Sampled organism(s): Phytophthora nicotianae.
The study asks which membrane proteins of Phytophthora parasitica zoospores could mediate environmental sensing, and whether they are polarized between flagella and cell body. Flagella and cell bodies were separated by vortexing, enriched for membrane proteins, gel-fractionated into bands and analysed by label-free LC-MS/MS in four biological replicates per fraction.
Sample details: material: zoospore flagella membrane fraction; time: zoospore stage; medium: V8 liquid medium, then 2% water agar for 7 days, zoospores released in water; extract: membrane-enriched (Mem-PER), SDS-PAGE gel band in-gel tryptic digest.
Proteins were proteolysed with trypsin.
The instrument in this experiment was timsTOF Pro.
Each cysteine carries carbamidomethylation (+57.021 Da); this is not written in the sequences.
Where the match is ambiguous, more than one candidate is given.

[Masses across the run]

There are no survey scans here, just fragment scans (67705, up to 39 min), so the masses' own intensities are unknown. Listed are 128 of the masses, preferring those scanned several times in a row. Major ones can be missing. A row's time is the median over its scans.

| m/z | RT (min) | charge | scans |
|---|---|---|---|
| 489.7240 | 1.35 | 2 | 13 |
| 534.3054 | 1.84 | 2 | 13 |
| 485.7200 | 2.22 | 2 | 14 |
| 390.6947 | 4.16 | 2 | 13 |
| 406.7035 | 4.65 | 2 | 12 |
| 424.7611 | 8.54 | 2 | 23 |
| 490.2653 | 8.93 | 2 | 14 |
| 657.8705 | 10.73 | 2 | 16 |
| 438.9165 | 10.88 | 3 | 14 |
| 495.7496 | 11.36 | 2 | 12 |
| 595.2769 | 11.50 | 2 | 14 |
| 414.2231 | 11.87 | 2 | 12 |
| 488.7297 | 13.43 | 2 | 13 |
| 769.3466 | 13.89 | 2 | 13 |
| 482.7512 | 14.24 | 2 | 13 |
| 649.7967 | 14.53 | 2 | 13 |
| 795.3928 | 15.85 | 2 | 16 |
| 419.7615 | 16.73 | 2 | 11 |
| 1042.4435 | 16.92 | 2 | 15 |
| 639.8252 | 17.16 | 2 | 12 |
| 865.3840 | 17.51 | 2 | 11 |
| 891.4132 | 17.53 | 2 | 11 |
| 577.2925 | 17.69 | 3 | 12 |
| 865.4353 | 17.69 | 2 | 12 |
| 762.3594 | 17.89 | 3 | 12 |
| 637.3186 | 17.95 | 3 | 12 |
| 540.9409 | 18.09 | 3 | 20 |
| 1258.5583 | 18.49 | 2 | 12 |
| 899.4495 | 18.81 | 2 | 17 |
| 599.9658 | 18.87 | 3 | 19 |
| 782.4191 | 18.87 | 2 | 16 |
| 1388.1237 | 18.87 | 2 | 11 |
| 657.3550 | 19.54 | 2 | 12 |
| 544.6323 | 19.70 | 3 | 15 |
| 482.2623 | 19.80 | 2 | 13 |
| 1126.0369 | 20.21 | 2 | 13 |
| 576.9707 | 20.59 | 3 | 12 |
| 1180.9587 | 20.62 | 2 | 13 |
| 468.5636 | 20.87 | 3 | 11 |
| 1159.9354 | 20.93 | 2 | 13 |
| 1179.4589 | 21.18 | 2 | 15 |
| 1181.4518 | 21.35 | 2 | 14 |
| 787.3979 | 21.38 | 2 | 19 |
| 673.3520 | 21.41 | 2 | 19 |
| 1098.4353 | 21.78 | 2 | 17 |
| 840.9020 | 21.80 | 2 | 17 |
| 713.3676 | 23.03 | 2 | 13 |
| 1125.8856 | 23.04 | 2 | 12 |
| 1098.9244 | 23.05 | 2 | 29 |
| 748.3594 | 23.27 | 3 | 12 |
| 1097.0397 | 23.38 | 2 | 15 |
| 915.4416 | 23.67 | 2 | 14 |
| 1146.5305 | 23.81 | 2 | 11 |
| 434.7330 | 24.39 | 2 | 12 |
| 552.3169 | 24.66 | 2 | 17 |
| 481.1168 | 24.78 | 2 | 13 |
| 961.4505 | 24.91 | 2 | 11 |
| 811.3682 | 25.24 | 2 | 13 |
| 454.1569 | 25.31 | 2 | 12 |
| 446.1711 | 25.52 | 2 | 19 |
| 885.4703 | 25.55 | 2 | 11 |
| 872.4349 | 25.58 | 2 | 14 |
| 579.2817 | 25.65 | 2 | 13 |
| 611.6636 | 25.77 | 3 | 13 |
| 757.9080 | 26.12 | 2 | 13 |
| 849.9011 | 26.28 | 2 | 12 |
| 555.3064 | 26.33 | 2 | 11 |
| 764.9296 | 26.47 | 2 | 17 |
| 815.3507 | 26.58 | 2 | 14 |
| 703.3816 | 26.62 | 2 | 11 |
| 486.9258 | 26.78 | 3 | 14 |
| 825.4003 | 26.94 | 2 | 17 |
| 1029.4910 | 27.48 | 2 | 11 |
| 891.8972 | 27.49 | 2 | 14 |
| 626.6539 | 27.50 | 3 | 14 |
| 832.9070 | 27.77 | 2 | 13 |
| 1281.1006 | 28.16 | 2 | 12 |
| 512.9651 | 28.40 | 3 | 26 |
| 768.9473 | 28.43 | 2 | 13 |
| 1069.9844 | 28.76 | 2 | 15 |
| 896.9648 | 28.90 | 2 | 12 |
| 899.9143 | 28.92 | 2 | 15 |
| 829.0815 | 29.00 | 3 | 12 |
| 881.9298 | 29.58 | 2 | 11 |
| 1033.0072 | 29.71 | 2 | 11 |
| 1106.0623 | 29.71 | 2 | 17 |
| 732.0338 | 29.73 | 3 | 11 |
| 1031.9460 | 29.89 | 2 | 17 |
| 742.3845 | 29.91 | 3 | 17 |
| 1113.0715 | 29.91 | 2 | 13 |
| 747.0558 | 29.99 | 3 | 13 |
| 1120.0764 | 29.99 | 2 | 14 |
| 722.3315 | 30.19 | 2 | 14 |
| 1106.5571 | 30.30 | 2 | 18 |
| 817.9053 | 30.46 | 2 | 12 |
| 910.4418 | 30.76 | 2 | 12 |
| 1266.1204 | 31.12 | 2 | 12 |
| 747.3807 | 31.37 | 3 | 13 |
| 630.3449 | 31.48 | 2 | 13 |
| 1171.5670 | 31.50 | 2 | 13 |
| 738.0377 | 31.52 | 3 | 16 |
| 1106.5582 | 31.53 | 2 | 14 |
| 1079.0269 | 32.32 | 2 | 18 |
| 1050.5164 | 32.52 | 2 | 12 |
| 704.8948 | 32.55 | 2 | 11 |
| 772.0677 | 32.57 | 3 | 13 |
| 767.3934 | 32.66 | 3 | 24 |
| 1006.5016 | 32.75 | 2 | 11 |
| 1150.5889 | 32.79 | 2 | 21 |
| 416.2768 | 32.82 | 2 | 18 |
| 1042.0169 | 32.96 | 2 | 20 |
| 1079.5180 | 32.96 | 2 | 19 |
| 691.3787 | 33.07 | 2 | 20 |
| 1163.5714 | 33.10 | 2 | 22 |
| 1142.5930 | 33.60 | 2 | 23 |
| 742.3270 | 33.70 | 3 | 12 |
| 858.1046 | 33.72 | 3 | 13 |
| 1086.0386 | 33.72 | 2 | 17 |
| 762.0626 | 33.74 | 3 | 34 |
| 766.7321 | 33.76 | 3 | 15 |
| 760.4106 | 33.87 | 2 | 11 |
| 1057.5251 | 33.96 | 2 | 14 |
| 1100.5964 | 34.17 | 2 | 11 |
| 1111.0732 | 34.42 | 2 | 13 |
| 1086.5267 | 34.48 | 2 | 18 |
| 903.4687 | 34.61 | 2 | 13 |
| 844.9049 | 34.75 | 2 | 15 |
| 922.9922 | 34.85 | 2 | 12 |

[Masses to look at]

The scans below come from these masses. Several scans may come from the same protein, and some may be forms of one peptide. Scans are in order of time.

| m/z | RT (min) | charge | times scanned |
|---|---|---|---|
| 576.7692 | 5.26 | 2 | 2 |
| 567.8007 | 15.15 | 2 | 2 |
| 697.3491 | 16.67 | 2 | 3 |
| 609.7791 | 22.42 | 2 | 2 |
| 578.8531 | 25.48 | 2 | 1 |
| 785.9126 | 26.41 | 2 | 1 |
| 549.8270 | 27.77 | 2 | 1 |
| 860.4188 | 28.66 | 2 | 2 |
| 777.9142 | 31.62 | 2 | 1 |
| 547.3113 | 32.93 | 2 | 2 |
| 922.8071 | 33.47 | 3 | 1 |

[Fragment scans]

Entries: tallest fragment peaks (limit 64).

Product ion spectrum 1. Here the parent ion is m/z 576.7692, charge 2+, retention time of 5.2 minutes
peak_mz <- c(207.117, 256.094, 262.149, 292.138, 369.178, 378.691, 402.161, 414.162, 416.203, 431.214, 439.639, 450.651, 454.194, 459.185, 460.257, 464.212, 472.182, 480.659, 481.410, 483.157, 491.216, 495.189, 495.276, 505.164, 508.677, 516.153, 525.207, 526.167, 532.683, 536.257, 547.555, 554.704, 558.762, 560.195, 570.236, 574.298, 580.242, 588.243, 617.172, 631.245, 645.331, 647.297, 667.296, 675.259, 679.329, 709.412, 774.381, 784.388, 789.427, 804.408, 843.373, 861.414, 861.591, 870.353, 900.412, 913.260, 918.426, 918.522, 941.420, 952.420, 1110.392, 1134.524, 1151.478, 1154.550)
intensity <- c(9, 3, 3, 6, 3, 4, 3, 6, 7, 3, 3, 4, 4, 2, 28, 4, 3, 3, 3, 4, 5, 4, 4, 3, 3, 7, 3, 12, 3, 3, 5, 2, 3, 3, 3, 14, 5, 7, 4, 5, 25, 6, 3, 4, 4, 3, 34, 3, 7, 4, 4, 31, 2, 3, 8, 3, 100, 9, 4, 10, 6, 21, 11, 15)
Call: SFGSEANPTSR
Assignment confidence: 0.99
Source protein: protein-serine/threonine phosphatase (L915_13418, W2GD96)
Peaks accounted for:
  918.43 y9
  774.38 y7
  861.41 y8
  460.26 y4
  645.33 y6
  574.30 y5
  207.12 a2
  900.41 y9-H2O
  378.69 y7-H2O²⁺
  262.15 y2
  431.21 y8²⁺

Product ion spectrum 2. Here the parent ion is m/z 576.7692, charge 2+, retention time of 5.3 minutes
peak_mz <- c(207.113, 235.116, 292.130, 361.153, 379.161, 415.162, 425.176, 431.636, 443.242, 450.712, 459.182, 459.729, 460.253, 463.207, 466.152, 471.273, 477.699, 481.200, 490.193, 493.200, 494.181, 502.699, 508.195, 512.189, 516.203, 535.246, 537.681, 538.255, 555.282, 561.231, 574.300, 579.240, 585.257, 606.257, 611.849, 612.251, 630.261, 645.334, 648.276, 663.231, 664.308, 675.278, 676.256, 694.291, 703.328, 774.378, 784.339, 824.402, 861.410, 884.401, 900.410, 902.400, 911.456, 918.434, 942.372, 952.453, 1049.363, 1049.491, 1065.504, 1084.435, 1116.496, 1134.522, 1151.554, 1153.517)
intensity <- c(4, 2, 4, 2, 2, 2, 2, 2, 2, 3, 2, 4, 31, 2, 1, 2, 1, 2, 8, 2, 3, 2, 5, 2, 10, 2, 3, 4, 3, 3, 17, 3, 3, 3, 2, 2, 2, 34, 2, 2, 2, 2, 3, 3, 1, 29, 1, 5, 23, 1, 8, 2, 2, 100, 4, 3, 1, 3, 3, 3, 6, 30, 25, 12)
The same precursor as scan 1 and at about the same time. Recurring here: scan 1's y4, y5, y6, y7, y8 and y9.
Call: SFGSEANPTSR
Assignment confidence: 0.99
Source protein: protein-serine/threonine phosphatase (L915_13418, W2GD96)
Peaks accounted for:
  918.43 y9
  645.33 y6
  460.25 y4
  774.38 y7
  861.41 y8
  574.30 y5
  900.41 y9-H2O
  490.19 b5-H2O
  508.20 b5
  292.13 b3
  207.11 a2
  579.24 b6
  1065.50 y10
  450.71 y9-H2O²⁺
  676.26 b7-NH3
  561.23 b6-H2O
  361.15 b4-H2O
  675.28 b7-H2O
  379.16 b4

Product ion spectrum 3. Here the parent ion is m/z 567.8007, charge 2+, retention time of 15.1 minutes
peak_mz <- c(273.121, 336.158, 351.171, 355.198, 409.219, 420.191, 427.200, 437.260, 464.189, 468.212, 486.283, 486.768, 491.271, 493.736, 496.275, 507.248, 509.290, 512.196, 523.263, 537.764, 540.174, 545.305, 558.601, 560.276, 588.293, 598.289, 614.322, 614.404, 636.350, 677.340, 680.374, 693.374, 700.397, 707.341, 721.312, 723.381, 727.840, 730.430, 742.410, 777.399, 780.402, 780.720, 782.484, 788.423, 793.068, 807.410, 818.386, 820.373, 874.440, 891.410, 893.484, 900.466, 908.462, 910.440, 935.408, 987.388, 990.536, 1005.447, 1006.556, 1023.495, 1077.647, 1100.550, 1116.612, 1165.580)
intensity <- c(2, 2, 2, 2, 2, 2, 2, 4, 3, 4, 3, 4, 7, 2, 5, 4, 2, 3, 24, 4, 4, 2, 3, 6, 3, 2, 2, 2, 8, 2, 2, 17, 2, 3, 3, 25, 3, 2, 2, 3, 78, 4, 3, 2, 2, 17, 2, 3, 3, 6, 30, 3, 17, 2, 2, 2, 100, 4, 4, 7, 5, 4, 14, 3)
Call: GSPLGSQVYAR
Assignment confidence: 0.99
Source protein: NPP1 protein (AM587_10007513, W2KE71)
Peaks accounted for:
  990.54 y9
  780.40 y7
  893.48 y8
  723.38 y6
  636.35 y5
  486.77 y9-H2O²⁺
  355.20 b4
  409.22 y3
  273.12 internal GSQ

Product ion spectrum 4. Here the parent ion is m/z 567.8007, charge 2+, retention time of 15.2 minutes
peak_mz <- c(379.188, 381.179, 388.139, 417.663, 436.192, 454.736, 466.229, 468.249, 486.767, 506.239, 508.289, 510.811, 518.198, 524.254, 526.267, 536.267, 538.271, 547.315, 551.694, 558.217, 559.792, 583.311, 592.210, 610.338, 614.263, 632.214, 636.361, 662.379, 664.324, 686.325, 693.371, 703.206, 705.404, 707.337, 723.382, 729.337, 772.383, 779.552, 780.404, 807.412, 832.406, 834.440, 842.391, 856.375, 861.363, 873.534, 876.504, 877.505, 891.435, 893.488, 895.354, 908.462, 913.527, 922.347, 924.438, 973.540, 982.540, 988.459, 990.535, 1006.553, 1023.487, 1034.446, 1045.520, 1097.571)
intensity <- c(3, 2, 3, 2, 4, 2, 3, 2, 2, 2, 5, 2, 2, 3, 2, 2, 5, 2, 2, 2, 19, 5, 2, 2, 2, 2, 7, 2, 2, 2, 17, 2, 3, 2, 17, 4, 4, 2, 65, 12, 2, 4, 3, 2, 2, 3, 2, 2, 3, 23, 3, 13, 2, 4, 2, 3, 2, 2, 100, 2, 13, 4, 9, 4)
The same precursor as scan 3 and at about the same time. Shared peaks include that scan's y6, y7, y8 and y9.
Call: GSPLGSQVYAR
Assignment confidence: 0.99
Source protein: NPP1 protein (AM587_10007513, W2KE71)
Peaks accounted for:
  990.54 y9
  780.40 y7
  893.49 y8
  723.38 y6
  508.29 y4
  486.77 y9-H2O²⁺

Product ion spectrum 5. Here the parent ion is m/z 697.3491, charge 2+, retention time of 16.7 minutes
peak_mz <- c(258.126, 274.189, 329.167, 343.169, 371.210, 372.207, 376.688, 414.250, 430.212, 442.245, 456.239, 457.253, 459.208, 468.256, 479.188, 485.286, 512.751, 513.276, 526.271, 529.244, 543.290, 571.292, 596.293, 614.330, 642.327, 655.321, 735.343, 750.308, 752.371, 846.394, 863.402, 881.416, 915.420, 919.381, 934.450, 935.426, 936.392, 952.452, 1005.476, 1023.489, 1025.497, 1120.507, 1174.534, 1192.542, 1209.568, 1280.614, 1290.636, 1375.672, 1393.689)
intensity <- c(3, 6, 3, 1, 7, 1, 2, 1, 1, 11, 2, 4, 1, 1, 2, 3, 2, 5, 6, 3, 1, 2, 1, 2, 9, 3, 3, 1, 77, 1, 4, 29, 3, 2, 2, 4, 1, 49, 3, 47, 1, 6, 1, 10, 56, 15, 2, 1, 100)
Call: unidentified

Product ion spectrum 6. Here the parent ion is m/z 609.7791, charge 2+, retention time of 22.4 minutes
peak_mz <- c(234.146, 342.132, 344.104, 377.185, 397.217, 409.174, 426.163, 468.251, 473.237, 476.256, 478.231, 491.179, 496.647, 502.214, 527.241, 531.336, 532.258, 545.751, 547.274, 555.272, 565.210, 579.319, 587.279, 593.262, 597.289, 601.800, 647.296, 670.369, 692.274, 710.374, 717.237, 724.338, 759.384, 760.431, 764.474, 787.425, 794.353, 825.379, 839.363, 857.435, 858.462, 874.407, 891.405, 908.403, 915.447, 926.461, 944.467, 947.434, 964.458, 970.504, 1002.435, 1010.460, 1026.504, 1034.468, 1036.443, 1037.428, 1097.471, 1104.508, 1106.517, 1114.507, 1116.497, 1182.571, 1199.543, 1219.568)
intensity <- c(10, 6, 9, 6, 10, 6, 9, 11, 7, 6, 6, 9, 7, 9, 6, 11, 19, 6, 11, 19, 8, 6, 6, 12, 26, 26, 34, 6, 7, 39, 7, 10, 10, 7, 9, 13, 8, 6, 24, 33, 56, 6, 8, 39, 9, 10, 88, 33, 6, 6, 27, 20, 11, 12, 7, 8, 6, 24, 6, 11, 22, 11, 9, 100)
Call: NCSFLEAYSK
Assignment confidence: 0.99
Source protein: protein-serine/threonine phosphatase (L915_13418, W2GD96)
Peaks accounted for:
  944.47 y8
  710.37 y6
  857.44 y7
  597.29 y5
  1104.51 y9
  468.25 y4
  234.15 y2
  926.46 y8-H2O
  491.18 b4-H2O
  344.10 b3-H2O

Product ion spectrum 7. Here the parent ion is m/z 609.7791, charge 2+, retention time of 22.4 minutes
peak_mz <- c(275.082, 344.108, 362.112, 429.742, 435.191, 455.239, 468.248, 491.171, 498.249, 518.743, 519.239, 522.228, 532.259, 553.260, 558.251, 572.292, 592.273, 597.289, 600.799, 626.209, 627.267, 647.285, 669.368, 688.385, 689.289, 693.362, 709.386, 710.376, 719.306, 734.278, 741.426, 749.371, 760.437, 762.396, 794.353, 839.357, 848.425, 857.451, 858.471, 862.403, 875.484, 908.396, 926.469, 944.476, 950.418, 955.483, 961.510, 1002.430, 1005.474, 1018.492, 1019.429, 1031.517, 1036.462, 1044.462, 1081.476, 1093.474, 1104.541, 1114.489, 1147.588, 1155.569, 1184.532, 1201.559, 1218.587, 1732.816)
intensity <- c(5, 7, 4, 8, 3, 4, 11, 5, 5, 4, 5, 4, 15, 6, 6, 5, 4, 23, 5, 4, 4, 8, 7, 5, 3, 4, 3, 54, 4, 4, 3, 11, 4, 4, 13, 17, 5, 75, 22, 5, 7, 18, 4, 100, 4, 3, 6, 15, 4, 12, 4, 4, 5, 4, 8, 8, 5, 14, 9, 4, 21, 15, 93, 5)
The same precursor as scan 6 and at about the same time. The peaks in common include that scan's y4, y5, y6, y7 and y8.
Call: NCSFLEAYSK
Assignment confidence: 0.99
Source protein: protein-serine/threonine phosphatase (L915_13418, W2GD96)
Peaks accounted for:
  944.48 y8
  857.45 y7
  710.38 y6
  597.29 y5
  468.25 y4
  344.11 b3-H2O
  275.08 b2
  491.17 b4-H2O
  362.11 b3
  734.28 b6-NH3
  926.47 y8-H2O

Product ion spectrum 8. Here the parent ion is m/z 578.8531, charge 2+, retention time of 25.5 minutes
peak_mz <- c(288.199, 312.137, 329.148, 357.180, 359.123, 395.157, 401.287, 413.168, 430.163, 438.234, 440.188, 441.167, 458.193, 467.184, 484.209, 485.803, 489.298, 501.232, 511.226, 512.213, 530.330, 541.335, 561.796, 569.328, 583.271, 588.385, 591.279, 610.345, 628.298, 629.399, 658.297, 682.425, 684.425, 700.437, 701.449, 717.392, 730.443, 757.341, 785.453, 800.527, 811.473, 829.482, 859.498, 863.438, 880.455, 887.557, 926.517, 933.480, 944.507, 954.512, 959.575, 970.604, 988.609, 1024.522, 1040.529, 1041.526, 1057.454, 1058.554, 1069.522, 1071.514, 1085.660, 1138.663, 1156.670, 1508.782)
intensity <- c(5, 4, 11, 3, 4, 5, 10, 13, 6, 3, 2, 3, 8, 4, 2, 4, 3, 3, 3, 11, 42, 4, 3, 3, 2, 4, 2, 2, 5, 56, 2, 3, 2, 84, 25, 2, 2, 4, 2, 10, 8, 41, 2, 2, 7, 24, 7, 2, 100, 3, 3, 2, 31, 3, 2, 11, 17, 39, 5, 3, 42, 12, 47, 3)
Call: APTSVLVQTLK
Assignment confidence: 0.99
Source protein: protein-serine/threonine phosphatase (L915_13418, W2GD96)
Peaks accounted for:
  1085.66 y10
  988.61 y9
  701.45 y6
  887.56 y8
  800.53 y7
  541.34 a6
  485.80 y9-H2O²⁺
  569.33 b6
  438.23 b5-H2O
  357.18 b4
  489.30 y4
  970.60 y9-H2O
  684.43 y6-NH3
Further peaks fit a co-eluting peptide: VNDEAVELLR/2 at m/z 579.31, with b3 329.15, y3 401.29, y4 530.33, b6 628.30, y5 629.40, y6 700.44, b7 757.34, y7 829.48, y8 944.51, y9 1058.55

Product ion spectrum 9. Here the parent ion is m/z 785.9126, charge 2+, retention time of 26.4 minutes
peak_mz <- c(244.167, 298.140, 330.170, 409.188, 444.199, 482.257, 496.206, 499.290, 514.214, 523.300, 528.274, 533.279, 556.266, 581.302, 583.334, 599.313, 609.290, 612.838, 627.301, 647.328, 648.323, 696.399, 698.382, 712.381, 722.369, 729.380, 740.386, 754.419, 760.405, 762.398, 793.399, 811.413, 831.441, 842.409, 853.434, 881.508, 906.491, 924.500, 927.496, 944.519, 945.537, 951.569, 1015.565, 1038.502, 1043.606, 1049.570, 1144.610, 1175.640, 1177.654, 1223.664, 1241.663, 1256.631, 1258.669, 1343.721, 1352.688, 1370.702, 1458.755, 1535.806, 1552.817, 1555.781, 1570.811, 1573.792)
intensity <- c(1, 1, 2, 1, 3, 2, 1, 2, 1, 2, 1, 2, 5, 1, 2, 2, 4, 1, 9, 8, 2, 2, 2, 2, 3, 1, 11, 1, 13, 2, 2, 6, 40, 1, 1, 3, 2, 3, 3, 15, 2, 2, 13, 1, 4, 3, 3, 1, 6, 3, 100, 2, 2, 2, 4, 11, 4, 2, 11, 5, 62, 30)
Call: LSEPEAIALNAM[+15.9949]APK
Assignment confidence: 0.99
Source protein: Eukaryotic translation initiation factor 3 subunit F (AM587_10014435, W2MXQ8)
Peaks accounted for:
  1241.66 y12
  831.44 y8
  944.52 y9
  760.41 y7
  1015.57 y10
  740.39 b7
  1370.70 y13
  627.30 b6
  647.33 y6
  811.41 b8
  556.27 b5
  609.29 b6-H2O
  1352.69 y13-H2O
  927.50 y9-NH3
  1144.61 y11
  924.50 b9
  722.37 b7-H2O
  1223.66 y12-H2O
  533.28 y5
  951.57 y10-CH4SO
  793.40 b8-H2O
  906.49 b9-H2O
  330.17 b3
  1256.63 b12
  244.17 y2
  298.14 internal PEA
  729.38 y14²⁺

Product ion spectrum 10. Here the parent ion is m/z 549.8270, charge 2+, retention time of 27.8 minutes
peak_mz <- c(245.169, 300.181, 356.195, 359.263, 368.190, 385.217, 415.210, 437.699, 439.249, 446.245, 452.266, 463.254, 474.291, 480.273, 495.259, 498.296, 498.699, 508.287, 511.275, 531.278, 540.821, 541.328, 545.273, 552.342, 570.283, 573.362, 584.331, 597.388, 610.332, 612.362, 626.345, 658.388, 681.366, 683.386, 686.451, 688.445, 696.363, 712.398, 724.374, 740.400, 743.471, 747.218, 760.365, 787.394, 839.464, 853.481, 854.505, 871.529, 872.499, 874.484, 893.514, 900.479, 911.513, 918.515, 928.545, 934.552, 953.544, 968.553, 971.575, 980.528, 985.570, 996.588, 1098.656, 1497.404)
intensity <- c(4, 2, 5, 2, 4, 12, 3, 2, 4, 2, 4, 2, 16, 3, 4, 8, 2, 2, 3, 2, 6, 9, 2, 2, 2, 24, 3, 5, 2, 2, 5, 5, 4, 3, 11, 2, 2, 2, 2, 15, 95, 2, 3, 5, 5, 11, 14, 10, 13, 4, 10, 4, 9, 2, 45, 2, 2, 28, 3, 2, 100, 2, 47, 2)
Call: LGGQGLVDIVK
Assignment confidence: 0.90
Source protein: protein-serine/threonine phosphatase (L915_13418, W2GD96)
Peaks accounted for:
  985.57 y10
  743.47 y7
  1098.66 p
  928.55 y9
  968.55 y10-NH3
  573.36 y5
  474.29 y4
  740.40 b8
  854.51 y8-NH3
  686.45 y6
  853.48 b9
  871.53 y8
  911.51 y9-NH3
  540.82 p-H2O²⁺
  356.20 b4
  359.26 y3
  508.29 b6-H2O
  712.40 a8
  934.55 b10-H2O

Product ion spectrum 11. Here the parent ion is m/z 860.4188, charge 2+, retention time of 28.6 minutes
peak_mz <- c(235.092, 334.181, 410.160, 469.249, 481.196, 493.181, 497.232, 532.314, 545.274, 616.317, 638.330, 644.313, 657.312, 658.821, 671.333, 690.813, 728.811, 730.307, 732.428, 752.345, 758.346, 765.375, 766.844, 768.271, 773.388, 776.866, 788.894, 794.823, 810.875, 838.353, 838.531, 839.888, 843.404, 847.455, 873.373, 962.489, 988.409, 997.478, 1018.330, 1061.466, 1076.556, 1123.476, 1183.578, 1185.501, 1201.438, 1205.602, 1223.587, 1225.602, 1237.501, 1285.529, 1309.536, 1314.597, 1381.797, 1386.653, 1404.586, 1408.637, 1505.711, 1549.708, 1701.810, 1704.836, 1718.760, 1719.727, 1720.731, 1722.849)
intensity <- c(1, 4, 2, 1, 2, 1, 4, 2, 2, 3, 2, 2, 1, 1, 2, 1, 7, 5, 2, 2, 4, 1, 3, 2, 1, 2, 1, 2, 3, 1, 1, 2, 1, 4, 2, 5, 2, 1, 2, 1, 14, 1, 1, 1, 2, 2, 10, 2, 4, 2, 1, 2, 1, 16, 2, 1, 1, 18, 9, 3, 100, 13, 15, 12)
Call: VAYYFNDDSINTAVK
Assignment confidence: 0.99
Source protein: NPP1 protein (AM587_10007513, W2KE71)
Peaks accounted for:
  1549.71 y13
  1386.65 y12
  1223.59 y11
  962.49 y9
  497.23 b4
  334.18 b3
  758.35 b6
  847.46 y8
  766.84 y13-NH3²⁺
  810.88 y14²⁺
  616.32 a5
  532.31 y5
  1205.60 y11-H2O
  732.43 y7
  644.31 b5
  873.37 b7
  1285.53 b11-NH3
  988.41 b8
  469.25 a4

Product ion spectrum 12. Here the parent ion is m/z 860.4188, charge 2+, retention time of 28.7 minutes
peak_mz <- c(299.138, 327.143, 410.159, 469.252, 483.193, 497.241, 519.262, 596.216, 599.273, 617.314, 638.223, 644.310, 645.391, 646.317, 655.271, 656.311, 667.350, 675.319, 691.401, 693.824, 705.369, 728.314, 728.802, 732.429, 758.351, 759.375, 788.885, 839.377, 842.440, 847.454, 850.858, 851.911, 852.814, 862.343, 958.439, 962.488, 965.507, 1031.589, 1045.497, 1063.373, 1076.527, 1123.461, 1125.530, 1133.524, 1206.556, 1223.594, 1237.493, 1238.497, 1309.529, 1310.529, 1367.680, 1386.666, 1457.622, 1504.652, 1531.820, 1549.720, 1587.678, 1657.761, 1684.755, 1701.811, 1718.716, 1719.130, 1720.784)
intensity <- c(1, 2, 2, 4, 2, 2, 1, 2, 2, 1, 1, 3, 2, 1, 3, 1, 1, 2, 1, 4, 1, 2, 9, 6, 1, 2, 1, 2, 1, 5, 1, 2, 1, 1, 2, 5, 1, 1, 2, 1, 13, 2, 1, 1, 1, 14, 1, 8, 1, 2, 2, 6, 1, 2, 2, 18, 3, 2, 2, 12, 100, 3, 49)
The same precursor as scan 11 and at about the same time. Recurring here: scan 11's b5, b6, y7, y8, y9, y11, y12 and y13.
Call: VAYYFNDDSINTAVK
Assignment confidence: 0.99
Source protein: NPP1 protein (AM587_10007513, W2KE71)
Peaks accounted for:
  1549.72 y13
  1223.59 y11
  1076.53 y10
  1386.67 y12
  732.43 y7
  847.45 y8
  962.49 y9
  693.82 y12²⁺
  644.31 b5
  497.24 b4
  851.91 p-NH3²⁺
  645.39 y6
  1206.56 y11-NH3
  758.35 b6
  1457.62 b13-NH3

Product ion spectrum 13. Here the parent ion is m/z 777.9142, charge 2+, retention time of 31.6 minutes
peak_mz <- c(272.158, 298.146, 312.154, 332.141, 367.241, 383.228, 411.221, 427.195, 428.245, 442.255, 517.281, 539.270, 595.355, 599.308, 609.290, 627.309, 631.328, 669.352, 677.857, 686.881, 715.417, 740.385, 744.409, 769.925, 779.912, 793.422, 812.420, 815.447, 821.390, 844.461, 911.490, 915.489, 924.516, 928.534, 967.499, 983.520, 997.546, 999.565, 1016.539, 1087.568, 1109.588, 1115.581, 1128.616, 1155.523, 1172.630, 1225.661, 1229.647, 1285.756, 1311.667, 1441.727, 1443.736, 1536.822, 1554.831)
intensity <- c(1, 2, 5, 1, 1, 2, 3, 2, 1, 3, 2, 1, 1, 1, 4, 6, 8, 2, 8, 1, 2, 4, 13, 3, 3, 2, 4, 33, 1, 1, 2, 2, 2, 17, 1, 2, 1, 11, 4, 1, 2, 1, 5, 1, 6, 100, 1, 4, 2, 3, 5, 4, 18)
Compared with scan 9, the neutral mass is about 16.00 Da lighter. Recurring here: scan 9's b6, b7 and b9. Moved by the same mass: scan 9's y5 to 517.28, y6 to 631.33, y7 to 744.41, y8 to 815.45, y9 to 928.53.
Call: LSEPEAIALNAMAPK
Assignment confidence: 0.99
Source protein: Eukaryotic translation initiation factor 3 subunit F (AM587_10014435, W2MXQ8)
Peaks accounted for:
  1225.66 y12
  815.45 y8
  1554.83 p
  928.53 y9
  744.41 y7
  999.57 y10
  677.86 y13²⁺
  631.33 y6
  627.31 b6
  312.15 b3-H2O
  1128.62 y11
  609.29 b6-H2O
  740.39 b7
  1441.73 y14
  1311.67 b13
  517.28 y5
  911.49 y9-NH3
  924.52 b9
  669.35 y13-NH3²⁺
  793.42 b8-H2O
  1109.59 b11
  599.31 a6

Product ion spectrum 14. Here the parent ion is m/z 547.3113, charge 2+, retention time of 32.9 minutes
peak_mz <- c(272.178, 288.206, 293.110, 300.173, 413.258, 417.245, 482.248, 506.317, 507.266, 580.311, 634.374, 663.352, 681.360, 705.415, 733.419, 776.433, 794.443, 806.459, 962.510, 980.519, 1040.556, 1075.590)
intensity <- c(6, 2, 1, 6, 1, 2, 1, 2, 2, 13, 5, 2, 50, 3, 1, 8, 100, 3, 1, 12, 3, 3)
Call: LWLTYELR
Assignment confidence: 0.99
Source protein: protein-serine/threonine phosphatase (L915_13418, W2GD96)
Peaks accounted for:
  794.44 y6
  681.36 y5
  580.31 y4
  980.52 y7
  776.43 y6-H2O
  272.18 a2
  300.17 b2
  288.21 y2
  417.25 y3
  663.35 y5-H2O
  482.25 y7-NH3²⁺
  962.51 y7-H2O
  413.26 b3

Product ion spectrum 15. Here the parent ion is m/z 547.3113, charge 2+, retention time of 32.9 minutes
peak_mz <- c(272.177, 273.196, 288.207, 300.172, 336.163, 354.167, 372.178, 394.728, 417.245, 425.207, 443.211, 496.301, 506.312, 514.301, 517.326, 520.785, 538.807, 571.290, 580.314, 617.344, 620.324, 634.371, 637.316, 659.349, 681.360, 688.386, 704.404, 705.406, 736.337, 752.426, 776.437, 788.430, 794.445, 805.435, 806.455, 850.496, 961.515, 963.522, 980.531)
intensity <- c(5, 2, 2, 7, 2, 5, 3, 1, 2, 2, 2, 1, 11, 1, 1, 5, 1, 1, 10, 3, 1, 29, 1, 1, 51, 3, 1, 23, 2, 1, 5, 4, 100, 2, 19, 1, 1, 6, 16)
The same precursor as scan 14 and at about the same time. The peaks in common include scan 14's b2, y2, y3, y4, y5, y6 and y7.
Call: LWLTYELR
Assignment confidence: 0.99
Source protein: protein-serine/threonine phosphatase (L915_13418, W2GD96)
Peaks accounted for:
  794.45 y6
  681.36 y5
  980.53 y7
  580.31 y4
  300.17 b2
  776.44 y6-H2O
  272.18 a2
  417.25 y3
  288.21 y2
  659.35 b5-H2O
  514.30 b4
  496.30 b4-H2O

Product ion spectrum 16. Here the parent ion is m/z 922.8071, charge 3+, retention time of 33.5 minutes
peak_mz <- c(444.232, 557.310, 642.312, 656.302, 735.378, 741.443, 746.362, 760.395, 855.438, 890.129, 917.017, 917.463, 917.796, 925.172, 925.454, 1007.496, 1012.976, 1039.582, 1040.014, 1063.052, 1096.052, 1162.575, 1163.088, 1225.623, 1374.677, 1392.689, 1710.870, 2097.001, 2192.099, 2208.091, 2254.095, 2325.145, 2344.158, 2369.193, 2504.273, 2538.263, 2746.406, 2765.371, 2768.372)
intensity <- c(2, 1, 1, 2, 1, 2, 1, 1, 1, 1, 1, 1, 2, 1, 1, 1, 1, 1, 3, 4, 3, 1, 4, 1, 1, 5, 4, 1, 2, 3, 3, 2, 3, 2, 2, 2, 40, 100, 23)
Call: VEGGVAEITNSFAVPHLENGDEVAVGR
Assignment confidence: 0.60
Source protein: Eukaryotic translation initiation factor 3 subunit F (AM587_10014435, W2MXQ8), if the peptide is right
Peaks accounted for:
  1392.69 y13
  1063.05 y20²⁺
  1163.09 y22²⁺
  2254.10 y21
  2538.26 y25
  2325.15 y22
  855.44 y16²⁺
  642.31 b7
  1374.68 b14
  917.46 b18-NH3²⁺

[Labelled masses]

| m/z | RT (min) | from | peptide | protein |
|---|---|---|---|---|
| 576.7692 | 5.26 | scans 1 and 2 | SFGSEANPTSR | protein-serine/threonine phosphatase (W2GD96) |
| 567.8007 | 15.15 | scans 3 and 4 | GSPLGSQVYAR | NPP1 protein (W2KE71) |
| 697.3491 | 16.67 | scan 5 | not assigned | - |
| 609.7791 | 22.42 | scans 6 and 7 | NCSFLEAYSK | protein-serine/threonine phosphatase (W2GD96) |
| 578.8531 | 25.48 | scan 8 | APTSVLVQTLK | protein-serine/threonine phosphatase (W2GD96) |
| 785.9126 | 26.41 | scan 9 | LSEPEAIALNAM[+15.9949]APK | Eukaryotic translation initiation factor 3 subunit F (W2MXQ8) |
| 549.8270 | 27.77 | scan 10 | LGGQGLVDIVK | protein-serine/threonine phosphatase (W2GD96) |
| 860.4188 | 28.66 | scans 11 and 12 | VAYYFNDDSINTAVK | NPP1 protein (W2KE71) |
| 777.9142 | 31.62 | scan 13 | LSEPEAIALNAMAPK | Eukaryotic translation initiation factor 3 subunit F (W2MXQ8) |
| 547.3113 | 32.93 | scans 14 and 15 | LWLTYELR | protein-serine/threonine phosphatase (W2GD96) |
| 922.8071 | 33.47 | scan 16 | VEGGVAEITNSFAVPHLENGDEVAVGR (uncertain) | Eukaryotic translation initiation factor 3 subunit F (W2MXQ8), if the peptide is right |

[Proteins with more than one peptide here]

- Scans 1, 2, 6, 7, 8, 10, 14 and 15: 5 peptides of protein-serine/threonine phosphatase (L915_13418, W2GD96). These scans cover residues 167-176, 373-380, 607-617, 1001-1011 and 1061-1071 of its 1138 residues.
- Scans 3, 4, 11 and 12: 2 peptides of NPP1 protein (AM587_10007513, W2KE71). These scans cover residues 86-96 and 176-190 of its 249 residues.